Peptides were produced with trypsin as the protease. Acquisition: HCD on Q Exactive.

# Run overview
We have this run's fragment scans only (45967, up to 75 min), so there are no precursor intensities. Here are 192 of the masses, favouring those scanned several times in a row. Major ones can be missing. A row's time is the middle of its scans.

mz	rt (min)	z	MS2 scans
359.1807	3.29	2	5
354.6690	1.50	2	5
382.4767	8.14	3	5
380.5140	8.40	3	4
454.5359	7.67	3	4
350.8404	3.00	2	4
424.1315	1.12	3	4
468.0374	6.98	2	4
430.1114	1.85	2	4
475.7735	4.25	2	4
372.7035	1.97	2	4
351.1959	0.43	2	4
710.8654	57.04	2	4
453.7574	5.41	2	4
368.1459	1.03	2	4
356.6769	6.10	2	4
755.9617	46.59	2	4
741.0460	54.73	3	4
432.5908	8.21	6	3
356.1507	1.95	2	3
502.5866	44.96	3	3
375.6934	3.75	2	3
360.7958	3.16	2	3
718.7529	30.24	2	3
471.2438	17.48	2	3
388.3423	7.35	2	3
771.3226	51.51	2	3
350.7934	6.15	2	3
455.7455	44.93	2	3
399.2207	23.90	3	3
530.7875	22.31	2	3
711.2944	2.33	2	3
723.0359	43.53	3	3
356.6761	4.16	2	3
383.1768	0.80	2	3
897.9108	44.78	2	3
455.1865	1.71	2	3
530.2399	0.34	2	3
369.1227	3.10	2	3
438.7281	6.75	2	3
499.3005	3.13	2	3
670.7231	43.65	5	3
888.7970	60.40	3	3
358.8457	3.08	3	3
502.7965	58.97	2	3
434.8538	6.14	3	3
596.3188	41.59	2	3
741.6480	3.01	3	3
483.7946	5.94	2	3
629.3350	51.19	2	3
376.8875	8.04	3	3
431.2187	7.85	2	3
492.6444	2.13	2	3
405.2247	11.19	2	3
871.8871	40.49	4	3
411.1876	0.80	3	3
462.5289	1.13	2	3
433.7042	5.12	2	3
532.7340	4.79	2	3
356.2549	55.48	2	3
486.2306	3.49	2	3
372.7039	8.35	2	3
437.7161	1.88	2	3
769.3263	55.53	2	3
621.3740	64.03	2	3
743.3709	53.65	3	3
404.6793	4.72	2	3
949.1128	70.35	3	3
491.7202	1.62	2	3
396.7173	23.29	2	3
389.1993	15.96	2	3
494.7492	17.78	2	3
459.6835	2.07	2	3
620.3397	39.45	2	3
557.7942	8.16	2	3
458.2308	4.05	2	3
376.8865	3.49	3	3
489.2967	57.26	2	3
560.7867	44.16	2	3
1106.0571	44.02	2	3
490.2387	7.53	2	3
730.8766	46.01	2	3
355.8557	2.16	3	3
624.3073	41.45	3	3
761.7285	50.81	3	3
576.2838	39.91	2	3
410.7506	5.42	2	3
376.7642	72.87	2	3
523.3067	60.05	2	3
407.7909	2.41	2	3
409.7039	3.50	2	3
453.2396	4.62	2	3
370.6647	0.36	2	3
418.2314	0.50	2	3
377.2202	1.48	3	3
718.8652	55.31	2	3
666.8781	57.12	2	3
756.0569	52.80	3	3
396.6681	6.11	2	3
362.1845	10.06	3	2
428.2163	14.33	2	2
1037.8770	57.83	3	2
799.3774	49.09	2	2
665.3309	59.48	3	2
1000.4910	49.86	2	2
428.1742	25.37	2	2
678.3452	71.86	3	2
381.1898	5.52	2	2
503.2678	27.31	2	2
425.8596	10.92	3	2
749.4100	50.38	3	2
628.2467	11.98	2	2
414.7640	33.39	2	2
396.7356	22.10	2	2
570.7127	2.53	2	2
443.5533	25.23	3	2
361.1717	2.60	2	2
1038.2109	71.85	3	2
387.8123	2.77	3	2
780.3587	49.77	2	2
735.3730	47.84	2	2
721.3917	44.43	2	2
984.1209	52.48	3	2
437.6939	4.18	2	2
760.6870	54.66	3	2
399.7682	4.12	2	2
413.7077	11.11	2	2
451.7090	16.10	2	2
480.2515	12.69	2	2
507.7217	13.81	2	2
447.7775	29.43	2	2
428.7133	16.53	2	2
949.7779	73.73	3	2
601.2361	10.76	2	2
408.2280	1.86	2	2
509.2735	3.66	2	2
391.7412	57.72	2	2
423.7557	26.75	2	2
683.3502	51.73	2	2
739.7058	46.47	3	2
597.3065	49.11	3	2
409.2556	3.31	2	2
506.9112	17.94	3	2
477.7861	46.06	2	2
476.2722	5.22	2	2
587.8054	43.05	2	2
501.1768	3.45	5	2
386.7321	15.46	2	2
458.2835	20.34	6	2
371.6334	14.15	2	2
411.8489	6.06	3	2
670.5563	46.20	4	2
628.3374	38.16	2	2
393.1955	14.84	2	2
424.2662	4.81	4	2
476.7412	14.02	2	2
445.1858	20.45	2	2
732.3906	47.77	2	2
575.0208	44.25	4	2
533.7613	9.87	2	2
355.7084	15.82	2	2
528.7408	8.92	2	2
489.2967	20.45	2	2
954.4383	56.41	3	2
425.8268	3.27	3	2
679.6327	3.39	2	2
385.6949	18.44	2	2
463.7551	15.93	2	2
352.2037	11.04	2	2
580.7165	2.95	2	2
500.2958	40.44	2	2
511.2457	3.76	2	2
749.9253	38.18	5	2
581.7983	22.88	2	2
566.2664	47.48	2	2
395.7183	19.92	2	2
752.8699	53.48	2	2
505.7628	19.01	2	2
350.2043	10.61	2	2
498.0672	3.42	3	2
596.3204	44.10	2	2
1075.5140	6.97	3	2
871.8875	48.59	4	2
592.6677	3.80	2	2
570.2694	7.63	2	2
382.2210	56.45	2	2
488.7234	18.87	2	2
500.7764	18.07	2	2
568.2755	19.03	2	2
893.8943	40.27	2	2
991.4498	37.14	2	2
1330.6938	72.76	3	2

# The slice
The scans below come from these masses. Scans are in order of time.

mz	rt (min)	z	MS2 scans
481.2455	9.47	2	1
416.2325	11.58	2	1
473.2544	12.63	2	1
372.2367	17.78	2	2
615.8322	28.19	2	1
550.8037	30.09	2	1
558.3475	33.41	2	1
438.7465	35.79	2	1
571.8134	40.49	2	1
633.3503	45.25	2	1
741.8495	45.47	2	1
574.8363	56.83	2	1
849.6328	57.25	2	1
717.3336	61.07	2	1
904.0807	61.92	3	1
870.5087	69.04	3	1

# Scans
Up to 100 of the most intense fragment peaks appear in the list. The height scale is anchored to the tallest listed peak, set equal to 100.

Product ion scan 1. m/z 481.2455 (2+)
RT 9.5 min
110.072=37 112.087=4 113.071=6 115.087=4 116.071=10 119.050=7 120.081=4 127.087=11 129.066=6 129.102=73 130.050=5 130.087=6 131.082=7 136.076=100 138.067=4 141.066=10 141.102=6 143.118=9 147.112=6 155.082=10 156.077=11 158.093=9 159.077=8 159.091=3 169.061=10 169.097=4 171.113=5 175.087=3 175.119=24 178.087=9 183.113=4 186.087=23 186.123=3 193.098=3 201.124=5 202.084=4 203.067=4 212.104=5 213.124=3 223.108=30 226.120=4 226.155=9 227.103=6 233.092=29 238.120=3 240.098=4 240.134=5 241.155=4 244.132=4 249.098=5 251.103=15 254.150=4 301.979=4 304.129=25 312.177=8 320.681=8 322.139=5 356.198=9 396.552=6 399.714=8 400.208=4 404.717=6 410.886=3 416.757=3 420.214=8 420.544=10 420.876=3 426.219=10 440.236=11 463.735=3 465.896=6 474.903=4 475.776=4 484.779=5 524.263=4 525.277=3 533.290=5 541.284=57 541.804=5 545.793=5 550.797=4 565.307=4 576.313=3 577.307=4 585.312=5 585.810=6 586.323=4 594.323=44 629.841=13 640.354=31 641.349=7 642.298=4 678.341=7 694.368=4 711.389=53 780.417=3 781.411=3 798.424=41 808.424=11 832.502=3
Peptide call: YSAVTQHR, 99%
Assignments: 110.072 imm(H) | 112.087 imm(R-NH3) | 131.082 int(SA-CO) | 136.076 imm(Y) | 141.066 int(SA-H2O) | 143.118 int(AV-CO) | 158.093 y1-NH3 | 159.077 int(SA) | 171.113 int(AV) | 175.119 y1 | 183.113 int(VT-H2O) | 201.124 int(VT) | 223.108 a2 | 233.092 b2-H2O | 251.103 b2 | 304.129 b3-H2O | 312.177 y2 | 320.681 y5++ | 322.139 b3 | 356.198 y6++ | 399.714 y7++ | 440.236 y3 | 524.263 y4-NH3 | 541.284 y4 | 640.354 y5 | 694.368 y6-NH3 | 711.389 y6 | 780.417 y7-H2O | 798.424 y7

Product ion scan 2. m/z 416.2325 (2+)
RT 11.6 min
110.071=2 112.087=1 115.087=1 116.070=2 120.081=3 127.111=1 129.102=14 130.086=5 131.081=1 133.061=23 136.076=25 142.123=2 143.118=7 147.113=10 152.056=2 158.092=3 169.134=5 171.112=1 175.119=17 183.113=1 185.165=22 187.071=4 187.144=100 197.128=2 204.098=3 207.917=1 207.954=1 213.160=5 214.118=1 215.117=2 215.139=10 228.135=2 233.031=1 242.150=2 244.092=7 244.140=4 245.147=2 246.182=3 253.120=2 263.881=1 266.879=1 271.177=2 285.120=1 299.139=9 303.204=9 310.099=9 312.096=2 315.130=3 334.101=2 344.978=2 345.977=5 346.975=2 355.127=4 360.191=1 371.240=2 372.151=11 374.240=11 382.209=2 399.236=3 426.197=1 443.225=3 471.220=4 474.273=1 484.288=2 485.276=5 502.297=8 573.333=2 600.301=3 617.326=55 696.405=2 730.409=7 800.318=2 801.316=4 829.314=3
Peptide call: TLDQAGVK, 99%
Assignments: 129.102 y1-H2O | 130.086 y1-NH3 | 147.113 y1 | 187.144 a2 | 197.128 b2-H2O | 215.139 b2 | 228.135 int(AGV) | 244.092 int(DQ) | 246.182 y2 | 303.204 y3 | 315.130 int(DQA) | 372.151 int(DQAG) | 374.240 y4 | 485.276 y5-NH3 | 502.297 y5 | 600.301 y6-NH3 | 617.326 y6 | 730.409 y7

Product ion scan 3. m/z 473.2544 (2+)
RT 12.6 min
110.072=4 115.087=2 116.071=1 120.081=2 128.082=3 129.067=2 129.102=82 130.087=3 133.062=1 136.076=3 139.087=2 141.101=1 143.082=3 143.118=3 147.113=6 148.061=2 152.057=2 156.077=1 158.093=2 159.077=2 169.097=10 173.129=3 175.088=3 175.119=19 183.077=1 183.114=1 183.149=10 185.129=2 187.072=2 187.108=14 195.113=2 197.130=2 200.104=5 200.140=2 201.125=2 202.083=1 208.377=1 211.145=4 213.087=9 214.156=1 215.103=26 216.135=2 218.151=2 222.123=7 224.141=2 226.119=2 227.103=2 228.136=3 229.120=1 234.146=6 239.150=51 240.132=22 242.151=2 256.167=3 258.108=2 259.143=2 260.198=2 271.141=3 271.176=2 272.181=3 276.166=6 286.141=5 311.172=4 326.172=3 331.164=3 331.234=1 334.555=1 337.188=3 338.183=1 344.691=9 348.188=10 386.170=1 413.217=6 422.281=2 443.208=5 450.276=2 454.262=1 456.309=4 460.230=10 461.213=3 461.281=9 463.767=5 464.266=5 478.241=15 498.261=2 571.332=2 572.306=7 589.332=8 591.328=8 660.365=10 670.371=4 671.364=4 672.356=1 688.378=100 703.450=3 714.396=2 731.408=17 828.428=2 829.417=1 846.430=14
Peptide call: VDAAQLNSK, 99%
Assignments: 129.102 y1-H2O | 130.087 y1-NH3 | 147.113 y1 | 187.108 a2 | 215.103 b2 | 216.135 y2-H2O | 234.146 y2 | 258.108 int(DAA) | 271.141 int(AAQ) | 286.141 b3 | 331.164 y3-NH3 | 348.188 y3 | 386.170 int(DAAQ) | 572.306 y5-NH3 | 589.332 y5 | 660.365 y6 | 731.408 y7 | 828.428 y8-H2O | 829.417 y8-NH3 | 846.430 y8

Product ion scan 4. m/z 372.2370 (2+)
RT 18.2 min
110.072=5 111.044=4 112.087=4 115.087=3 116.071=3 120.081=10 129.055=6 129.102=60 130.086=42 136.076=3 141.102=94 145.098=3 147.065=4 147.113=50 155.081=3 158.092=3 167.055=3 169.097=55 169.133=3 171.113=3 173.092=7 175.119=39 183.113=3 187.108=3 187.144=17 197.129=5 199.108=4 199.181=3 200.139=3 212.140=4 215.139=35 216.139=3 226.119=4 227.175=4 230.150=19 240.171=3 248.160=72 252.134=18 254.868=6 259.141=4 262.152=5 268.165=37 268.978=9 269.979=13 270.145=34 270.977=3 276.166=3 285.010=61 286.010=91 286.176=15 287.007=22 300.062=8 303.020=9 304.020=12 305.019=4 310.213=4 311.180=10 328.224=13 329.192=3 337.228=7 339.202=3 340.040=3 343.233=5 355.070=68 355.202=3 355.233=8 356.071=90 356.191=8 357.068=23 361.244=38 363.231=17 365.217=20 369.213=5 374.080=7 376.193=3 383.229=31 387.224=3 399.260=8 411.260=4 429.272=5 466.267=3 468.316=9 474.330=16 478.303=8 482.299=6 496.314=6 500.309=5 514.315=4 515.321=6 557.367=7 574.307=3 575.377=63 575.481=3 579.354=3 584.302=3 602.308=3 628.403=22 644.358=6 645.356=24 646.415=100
Peptide call: PATLLTK, 99%
Assignments: 129.102 y1-H2O | 130.086 y1-NH3 | 141.102 a2 | 145.098 int(AT-CO) | 147.113 y1 | 155.081 int(AT-H2O) | 169.097 b2 | 173.092 int(AT) | 187.144 int(TL-CO) | 197.129 int(TL-H2O) | 199.181 int(LL-CO) | 215.139 int(TL) | 227.175 int(LL) | 230.150 y2-H2O | 248.160 y2 | 252.134 b3-H2O | 268.165 int(ATL-H2O) | 270.145 b3 | 286.176 int(ATL) | 310.213 int(TLL-H2O) | 328.224 int(TLL) | 343.233 y3-H2O | 355.233 a4 | 361.244 y3 | 363.231 parent-H2O++ | 365.217 b4-H2O | 383.229 b4 | 399.260 int(ATLL) | 429.272 int(TLLT) | 468.316 a5 | 474.330 y4 | 478.303 b5-H2O | 496.314 b5 | 557.367 y5-H2O | 575.377 y5 | 579.354 b6-H2O | 628.403 y6-H2O | 646.415 y6

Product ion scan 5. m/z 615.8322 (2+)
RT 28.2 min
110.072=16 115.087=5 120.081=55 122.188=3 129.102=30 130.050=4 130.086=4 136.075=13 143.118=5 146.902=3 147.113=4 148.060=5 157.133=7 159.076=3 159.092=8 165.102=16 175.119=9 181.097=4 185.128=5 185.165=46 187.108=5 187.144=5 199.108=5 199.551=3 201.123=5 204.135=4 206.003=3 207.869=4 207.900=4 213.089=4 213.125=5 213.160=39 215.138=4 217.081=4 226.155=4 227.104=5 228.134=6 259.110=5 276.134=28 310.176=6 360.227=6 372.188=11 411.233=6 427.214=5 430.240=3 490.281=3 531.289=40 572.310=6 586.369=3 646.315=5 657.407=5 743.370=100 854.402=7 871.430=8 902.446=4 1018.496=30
Peptide call: VIFQPDTGPTR, 95%
Assignments: 120.081 imm(F) | 159.076 int(TG) | 175.119 y1 | 181.097 int(PT-H2O) | 185.165 a2 | 199.108 int(PT) | 213.089 int(PD) | 213.160 b2 | 217.081 int(DT) | 276.134 int(FQ) | 360.227 b3 | 372.188 y7++ | 427.214 y8-H2O++ | 430.240 y4 | 531.289 y5 | 646.315 y6 | 743.370 y7 | 854.402 y8-NH3 | 871.430 y8 | 1018.496 y9

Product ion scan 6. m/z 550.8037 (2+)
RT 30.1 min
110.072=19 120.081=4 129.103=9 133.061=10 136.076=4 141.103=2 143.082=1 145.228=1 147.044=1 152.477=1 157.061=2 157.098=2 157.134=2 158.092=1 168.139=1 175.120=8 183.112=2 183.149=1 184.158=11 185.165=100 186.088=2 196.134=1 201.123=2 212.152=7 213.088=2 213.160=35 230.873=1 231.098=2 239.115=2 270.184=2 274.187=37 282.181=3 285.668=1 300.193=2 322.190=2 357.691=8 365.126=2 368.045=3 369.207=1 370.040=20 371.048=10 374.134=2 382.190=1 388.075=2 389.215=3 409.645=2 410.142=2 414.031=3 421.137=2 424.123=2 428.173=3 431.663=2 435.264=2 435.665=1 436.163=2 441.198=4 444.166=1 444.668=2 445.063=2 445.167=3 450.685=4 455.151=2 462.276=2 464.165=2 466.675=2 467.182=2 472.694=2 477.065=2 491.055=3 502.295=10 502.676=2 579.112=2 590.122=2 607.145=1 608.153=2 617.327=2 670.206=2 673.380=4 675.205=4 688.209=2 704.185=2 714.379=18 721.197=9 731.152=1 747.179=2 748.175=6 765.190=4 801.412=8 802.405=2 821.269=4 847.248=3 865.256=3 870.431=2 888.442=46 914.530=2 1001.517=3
Peptide call: VLSSPDIDVR, 99%
Assignments: 158.092 y1-NH3 | 175.120 y1 | 183.112 int(LS-H2O) | 185.165 a2 | 201.123 int(LS) | 213.088 int(PD) | 213.160 b2 | 274.187 y2 | 282.181 b3-H2O | 300.193 b3 | 357.691 y6++ | 389.215 y3 | 441.198 int(PDID) | 502.295 y4 | 617.327 y5 | 714.379 y6 | 801.412 y7 | 870.431 y8-H2O | 888.442 y8 | 1001.517 y9

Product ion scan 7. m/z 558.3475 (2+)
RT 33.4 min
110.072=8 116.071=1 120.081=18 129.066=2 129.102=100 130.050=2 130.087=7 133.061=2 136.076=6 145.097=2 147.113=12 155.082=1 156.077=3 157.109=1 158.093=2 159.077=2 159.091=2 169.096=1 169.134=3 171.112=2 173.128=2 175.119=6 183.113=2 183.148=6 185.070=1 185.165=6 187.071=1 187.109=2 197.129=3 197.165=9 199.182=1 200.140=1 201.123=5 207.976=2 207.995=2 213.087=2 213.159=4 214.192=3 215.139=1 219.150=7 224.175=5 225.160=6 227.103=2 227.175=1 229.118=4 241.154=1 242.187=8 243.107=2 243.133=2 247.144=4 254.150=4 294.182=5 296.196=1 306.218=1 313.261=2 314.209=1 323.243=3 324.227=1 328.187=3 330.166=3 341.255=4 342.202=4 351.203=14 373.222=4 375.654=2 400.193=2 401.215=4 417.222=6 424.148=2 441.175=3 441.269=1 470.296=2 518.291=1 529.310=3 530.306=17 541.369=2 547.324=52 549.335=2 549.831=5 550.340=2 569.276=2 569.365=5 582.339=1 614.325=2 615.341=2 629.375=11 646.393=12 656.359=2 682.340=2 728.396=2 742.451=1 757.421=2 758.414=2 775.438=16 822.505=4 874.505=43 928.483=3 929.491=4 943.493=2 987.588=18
Peptide call: KLVEVPVGFK, 99%
Assignments: 120.081 imm(F) | 129.102 y1-H2O | 130.087 y1-NH3 | 147.113 y1 | 169.134 int(VP-CO) | 185.165 int(LV-CO) | 197.129 int(VP) | 201.123 int(VE-CO) | 213.159 int(LV) | 214.192 a2 | 224.175 b2-H2O | 225.160 b2-NH3 | 229.118 int(VE) | 242.187 b2 | 254.150 int(PVG) | 294.182 y2 | 296.196 int(VPV) | 313.261 a3 | 323.243 b3-H2O | 324.227 b3-NH3 | 328.187 int(VEV) | 341.255 b3 | 342.202 int(LVE) | 351.203 y3 | 441.269 int(LVEV) | 470.296 b4 | 541.369 a5 | 547.324 y5 | 549.335 parent-H2O++ | 549.831 parent-NH3++ | 569.365 b5 | 646.393 y6 | 757.421 y7-H2O | 758.414 y7-NH3 | 775.438 y7 | 822.505 b8 | 874.505 y8 | 987.588 y9

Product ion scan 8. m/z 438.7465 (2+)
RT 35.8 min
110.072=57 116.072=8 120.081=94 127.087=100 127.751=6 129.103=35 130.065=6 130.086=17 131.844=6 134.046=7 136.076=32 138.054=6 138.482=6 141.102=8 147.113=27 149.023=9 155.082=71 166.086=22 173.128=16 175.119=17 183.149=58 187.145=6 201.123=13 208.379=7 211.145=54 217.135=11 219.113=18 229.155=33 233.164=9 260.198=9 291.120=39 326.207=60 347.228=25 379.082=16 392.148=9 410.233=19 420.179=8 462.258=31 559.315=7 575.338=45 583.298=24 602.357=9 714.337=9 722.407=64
Peptide call: GPFEVSIK, 99%
Assignments: 120.081 imm(F) | 127.087 a2 | 129.103 y1-H2O | 130.086 y1-NH3 | 147.113 y1 | 155.082 b2 | 173.128 int(SI-CO) | 201.123 int(SI) | 260.198 y2 | 347.228 y3 | 410.233 y7++ | 575.338 y5 | 722.407 y6

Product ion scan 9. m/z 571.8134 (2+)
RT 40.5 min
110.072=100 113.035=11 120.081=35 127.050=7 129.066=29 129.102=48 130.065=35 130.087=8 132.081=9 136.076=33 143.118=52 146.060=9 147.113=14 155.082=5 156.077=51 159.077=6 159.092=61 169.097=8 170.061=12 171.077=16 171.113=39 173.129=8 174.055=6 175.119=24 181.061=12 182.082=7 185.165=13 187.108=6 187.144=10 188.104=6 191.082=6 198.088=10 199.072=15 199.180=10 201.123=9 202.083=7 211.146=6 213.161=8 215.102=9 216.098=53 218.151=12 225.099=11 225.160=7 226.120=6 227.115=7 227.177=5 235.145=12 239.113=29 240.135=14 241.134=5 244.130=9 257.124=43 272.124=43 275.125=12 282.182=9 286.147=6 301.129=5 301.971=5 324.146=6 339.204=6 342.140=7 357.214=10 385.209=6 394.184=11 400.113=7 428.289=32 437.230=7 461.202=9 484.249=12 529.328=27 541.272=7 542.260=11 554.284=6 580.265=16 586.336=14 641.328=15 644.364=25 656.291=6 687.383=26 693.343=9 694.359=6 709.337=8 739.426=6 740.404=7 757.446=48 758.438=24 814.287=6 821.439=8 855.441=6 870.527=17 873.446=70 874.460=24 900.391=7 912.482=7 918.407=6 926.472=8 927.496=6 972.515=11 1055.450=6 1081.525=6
Peptide call: not identified

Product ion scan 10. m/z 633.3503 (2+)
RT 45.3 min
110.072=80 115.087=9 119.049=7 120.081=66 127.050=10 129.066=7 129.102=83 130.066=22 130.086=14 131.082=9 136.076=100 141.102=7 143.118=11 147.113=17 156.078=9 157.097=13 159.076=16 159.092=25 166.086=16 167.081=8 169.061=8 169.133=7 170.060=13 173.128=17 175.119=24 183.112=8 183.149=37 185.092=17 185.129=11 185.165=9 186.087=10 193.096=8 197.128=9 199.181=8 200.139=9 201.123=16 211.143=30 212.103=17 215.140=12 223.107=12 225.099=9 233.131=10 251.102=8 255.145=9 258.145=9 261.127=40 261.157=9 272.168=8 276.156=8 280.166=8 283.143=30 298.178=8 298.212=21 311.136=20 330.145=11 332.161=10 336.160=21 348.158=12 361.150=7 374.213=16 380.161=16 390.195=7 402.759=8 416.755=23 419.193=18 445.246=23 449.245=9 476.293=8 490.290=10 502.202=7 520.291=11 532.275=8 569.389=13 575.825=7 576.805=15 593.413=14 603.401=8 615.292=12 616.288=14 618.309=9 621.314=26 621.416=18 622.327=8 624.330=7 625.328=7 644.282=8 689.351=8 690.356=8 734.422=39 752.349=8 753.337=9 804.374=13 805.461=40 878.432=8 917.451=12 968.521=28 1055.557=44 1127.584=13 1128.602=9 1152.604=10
Peptide call: LPSYALTFTPR, 99%
Assignments: 120.081 imm(F) | 136.076 imm(Y) | 175.119 y1 | 183.149 a2 | 211.143 b2 | 255.145 y2-NH3 | 272.168 y2 | 280.166 b3-H2O | 298.178 b3 | 330.145 int(PSY-H2O) | 348.158 int(PSY) | 419.193 int(PSYA) | 520.291 y4 | 532.275 b5 | 576.805 y10++ | 734.422 y6 | 805.461 y7 | 968.521 y8 | 1055.557 y9 | 1152.604 y10

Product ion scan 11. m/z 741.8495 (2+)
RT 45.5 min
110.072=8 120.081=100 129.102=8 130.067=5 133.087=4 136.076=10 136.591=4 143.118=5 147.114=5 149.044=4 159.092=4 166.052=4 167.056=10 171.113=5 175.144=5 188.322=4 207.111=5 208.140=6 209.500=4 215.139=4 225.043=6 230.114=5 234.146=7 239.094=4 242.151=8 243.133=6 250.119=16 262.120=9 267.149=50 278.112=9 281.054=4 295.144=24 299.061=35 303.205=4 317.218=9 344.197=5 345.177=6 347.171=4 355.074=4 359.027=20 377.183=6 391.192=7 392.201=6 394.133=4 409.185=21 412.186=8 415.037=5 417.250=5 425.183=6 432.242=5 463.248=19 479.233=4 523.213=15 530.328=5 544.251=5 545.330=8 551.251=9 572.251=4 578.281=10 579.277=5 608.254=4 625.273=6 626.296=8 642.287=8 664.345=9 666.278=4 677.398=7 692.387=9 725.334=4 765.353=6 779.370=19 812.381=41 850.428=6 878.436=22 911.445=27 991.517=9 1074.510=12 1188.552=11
Peptide call: FFNYVSFDTQSK, 99%
Assignments: 120.081 imm(F) | 129.102 y1-H2O | 136.076 imm(Y) | 147.114 y1 | 230.114 int(TQ) | 234.146 y2 | 250.119 int(NY-CO) | 262.120 int(FN) | 267.149 a2 | 278.112 int(NY) | 295.144 b2 | 344.197 y3-H2O | 345.177 y3-NH3 | 377.183 int(NYV) | 409.185 b3 | 425.183 int(FNY) | 463.248 y4 | 572.251 b4 | 578.281 y5 | 725.334 y6 | 812.381 y7 | 911.445 y8 | 1074.510 y9 | 1188.552 y10

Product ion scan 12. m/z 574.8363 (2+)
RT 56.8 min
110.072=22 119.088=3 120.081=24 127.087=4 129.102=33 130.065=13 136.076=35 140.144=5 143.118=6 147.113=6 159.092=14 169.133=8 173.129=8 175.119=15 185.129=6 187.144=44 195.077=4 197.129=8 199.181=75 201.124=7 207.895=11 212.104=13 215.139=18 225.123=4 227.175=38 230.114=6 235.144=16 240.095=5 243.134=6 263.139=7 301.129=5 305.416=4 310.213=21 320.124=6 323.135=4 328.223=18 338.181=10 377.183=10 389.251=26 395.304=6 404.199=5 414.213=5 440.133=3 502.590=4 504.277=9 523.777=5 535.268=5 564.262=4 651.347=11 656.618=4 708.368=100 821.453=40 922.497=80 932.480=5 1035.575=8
Peptide call: LLTLGFDLTR, 99%
Assignments: 120.081 imm(F) | 175.119 y1 | 187.144 int(LT-CO) | 197.129 int(LT-H2O) | 199.181 a2 | 215.139 int(LT) | 227.175 b2 | 310.213 b3-H2O | 320.124 int(GFD) | 328.223 b3 | 389.251 y3 | 504.277 y4 | 651.347 y5 | 708.368 y6 | 821.453 y7 | 922.497 y8 | 1035.575 y9

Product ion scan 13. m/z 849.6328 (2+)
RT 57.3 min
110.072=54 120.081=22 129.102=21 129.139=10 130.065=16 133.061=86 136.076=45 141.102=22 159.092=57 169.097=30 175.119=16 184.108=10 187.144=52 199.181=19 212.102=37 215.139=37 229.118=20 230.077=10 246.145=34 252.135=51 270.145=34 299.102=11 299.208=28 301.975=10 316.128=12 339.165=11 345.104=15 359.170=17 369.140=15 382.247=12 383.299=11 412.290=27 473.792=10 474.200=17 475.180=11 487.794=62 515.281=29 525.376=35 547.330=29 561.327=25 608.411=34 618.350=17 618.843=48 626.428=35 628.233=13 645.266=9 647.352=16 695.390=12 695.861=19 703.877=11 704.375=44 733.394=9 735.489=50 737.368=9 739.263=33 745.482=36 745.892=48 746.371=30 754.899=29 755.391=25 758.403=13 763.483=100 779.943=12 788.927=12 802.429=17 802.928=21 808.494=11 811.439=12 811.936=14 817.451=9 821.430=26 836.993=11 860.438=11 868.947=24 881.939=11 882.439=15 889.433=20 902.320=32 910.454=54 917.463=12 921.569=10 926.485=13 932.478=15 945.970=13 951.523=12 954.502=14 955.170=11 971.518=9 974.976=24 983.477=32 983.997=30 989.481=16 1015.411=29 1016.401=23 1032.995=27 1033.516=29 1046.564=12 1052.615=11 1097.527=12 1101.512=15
Peptide call: not identified

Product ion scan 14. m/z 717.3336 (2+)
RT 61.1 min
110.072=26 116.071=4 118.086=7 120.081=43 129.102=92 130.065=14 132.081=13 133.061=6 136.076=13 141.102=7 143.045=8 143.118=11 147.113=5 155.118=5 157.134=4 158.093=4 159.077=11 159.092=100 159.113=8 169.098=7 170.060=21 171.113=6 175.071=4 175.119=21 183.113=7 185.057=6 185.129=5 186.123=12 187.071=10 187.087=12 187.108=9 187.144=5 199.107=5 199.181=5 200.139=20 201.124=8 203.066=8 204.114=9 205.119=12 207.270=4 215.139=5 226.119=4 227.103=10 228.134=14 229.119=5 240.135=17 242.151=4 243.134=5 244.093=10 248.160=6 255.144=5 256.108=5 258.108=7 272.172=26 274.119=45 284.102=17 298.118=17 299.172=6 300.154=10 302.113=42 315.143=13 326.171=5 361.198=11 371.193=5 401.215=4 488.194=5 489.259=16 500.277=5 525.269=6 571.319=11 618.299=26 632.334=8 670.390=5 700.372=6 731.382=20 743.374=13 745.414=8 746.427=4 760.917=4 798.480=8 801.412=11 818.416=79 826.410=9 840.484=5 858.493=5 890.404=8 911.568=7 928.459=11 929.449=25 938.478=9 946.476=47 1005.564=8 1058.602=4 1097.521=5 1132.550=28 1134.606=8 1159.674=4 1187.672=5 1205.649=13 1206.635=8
Peptide call: DWWQSIEQWR, 99%
Assignments: 158.093 y1-NH3 | 159.092 imm(W) | 175.119 y1 | 274.119 a2 | 284.102 b2-H2O | 302.113 b2 | 361.198 y2 | 371.193 int(IEQ) | 488.194 b3 | 489.259 y3 | 618.299 y4 | 731.382 y5 | 818.416 y6 | 928.459 y7-H2O | 929.449 y7-NH3 | 946.476 y7 | 1132.550 y8

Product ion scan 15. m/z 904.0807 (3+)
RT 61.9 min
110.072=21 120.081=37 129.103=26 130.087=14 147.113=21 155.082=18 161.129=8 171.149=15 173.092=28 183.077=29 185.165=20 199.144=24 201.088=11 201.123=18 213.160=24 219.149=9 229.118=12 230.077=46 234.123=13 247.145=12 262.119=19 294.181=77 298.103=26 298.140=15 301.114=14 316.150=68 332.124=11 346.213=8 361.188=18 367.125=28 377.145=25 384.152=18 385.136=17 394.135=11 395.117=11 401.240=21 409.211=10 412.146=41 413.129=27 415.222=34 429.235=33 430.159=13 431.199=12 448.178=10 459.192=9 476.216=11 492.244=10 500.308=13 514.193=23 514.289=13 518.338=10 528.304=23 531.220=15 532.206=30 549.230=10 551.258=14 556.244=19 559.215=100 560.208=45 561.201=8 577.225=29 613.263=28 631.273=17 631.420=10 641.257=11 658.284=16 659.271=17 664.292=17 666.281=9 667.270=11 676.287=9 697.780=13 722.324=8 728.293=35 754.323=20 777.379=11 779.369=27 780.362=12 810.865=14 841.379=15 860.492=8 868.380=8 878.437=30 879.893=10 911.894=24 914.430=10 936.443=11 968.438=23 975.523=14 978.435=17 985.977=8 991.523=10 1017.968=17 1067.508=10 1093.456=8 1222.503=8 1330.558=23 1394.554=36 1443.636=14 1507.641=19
Peptide call: EADNFVVLSDILGDEDHLGDM(ox)DFK, 99%
Assignments: 110.072 imm(H) | 120.081 imm(F) | 129.103 y1-H2O | 130.087 y1-NH3 | 147.113 y1 | 171.149 int(VV-CO) | 173.092 a2 | 183.077 b2-H2O | 185.165 int(VL-CO) | 199.144 int(VV) | 201.088 b2 | 201.123 int(LS) | 213.160 int(VL) | 219.149 int(FV-CO) | 229.118 int(DI) | 230.077 int(DN) | 234.123 int(NF-CO) | 247.145 int(FV) | 262.119 int(NF) | 294.181 y2 | 298.103 b3-H2O | 298.140 int(LSD-H2O) | 301.114 int(ADN) | 316.150 int(LSD) | 346.213 int(FVV) | 361.188 int(NFV) | 377.145 int(DNF) | 409.211 y3 | 412.146 b4-H2O | 413.129 b4-NH3 | 415.222 int(VLSD) | 429.235 int(LSDI) | 430.159 b4 | 476.216 int(DNFV) | 492.244 y4-CH4SO | 549.230 a5 | 556.244 y4 | 559.215 b5-H2O | 577.225 b5 | 658.284 b6-H2O | 659.271 b6-NH3 | 664.292 y6-CH4SO | 676.287 b6 | 697.780 y12++ | 722.324 y13-CH4SO++ | 728.293 y6 | 754.323 y13++ | 777.379 y7-CH4SO | 810.865 y14++ | 841.379 y7 | 868.380 y15++ | 879.893 y16-CH4SO++ | 911.894 y16++ | 936.443 y17-CH4SO++ | 968.438 y17++ | 978.435 y8 | 985.977 y18-CH4SO++ | 1017.968 y18++ | 1067.508 y19++ | 1093.456 y9 | 1222.503 y10 | 1330.558 y12-CH4SO | 1394.554 y12 | 1443.636 y13-CH4SO | 1507.641 y13

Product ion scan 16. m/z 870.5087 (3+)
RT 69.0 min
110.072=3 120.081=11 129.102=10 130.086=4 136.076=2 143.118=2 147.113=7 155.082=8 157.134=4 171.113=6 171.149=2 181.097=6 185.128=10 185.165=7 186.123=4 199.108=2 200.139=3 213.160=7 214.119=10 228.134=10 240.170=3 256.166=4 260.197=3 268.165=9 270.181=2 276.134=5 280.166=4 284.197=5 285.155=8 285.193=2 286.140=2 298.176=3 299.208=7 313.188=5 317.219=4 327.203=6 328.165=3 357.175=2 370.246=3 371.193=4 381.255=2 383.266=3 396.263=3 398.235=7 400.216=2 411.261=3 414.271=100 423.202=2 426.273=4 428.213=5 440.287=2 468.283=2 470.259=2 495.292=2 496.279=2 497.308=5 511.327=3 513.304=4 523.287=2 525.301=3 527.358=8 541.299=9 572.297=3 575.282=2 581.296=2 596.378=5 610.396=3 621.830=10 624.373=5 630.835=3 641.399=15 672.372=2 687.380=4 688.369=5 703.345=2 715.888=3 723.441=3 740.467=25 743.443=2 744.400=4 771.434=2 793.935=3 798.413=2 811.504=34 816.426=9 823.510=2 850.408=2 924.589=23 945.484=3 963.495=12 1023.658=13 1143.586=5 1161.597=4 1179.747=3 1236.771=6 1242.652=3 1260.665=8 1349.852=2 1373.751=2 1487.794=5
Peptide call: LAADGLFQFPTVIGGVVLAVNIPGIK, 99%
Assignments: 120.081 imm(F) | 129.102 y1-H2O | 130.086 y1-NH3 | 143.118 int(GL-CO) | 147.113 y1 | 155.082 int(PG) | 157.134 a2 | 171.113 int(GL) | 181.097 int(PT-H2O) | 185.128 b2 | 185.165 int(VI-CO) | 186.123 int(VN-CO) | 199.108 int(PT) | 200.139 int(NI-CO) | 213.160 int(VI) | 214.119 int(VN) | 228.134 int(NI) | 256.166 b3 | 260.197 y2 | 268.165 int(IPG) | 270.181 int(VIG) | 276.134 int(FQ) | 280.166 int(PTV-H2O) | 284.197 int(VLA) | 285.155 int(AVN) | 286.140 int(DGL) | 298.176 int(PTV) | 299.208 y3-H2O | 313.188 int(GGVV) | 317.219 y3 | 327.203 int(VNI) | 357.175 int(ADGL) | 371.193 b4 | 383.266 int(VVLA) | 396.263 y4-H2O | 411.261 int(PTVI) | 414.271 y4 | 423.202 int(FQF) | 428.213 b5 | 468.283 int(PTVIG) | 513.304 a6 | 523.287 b6-H2O | 525.301 int(PTVIGG) | 527.358 y5 | 541.299 b6 | 624.373 y6-NH3 | 641.399 y6 | 688.369 b7 | 723.441 y7-NH3 | 740.467 y7 | 798.413 b8-H2O | 811.504 y8 | 816.426 b8 | 924.589 y9 | 945.484 b9-H2O | 963.495 b9 | 1023.658 y10 | 1143.586 b11-H2O | 1161.597 b11 | 1179.747 y12 | 1236.771 y13 | 1242.652 b12-H2O | 1260.665 b12 | 1349.852 y14 | 1373.751 b13 | 1487.794 b15

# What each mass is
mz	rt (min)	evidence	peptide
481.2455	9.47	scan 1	YSAVTQHR
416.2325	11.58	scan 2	TLDQAGVK
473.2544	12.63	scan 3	VDAAQLNSK
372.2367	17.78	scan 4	PATLLTK
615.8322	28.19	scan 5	VIFQPDTGPTR
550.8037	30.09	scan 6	VLSSPDIDVR
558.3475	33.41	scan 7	KLVEVPVGFK
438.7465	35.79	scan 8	GPFEVSIK
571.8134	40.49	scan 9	unassigned
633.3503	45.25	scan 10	LPSYALTFTPR
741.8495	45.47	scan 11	FFNYVSFDTQSK
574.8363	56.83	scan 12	LLTLGFDLTR
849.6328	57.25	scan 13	unassigned
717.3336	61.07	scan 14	DWWQSIEQWR
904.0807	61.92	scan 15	EADNFVVLSDILGDEDHLGDM(ox)DFK
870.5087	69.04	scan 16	LAADGLFQFPTVIGGVVLAVNIPGIK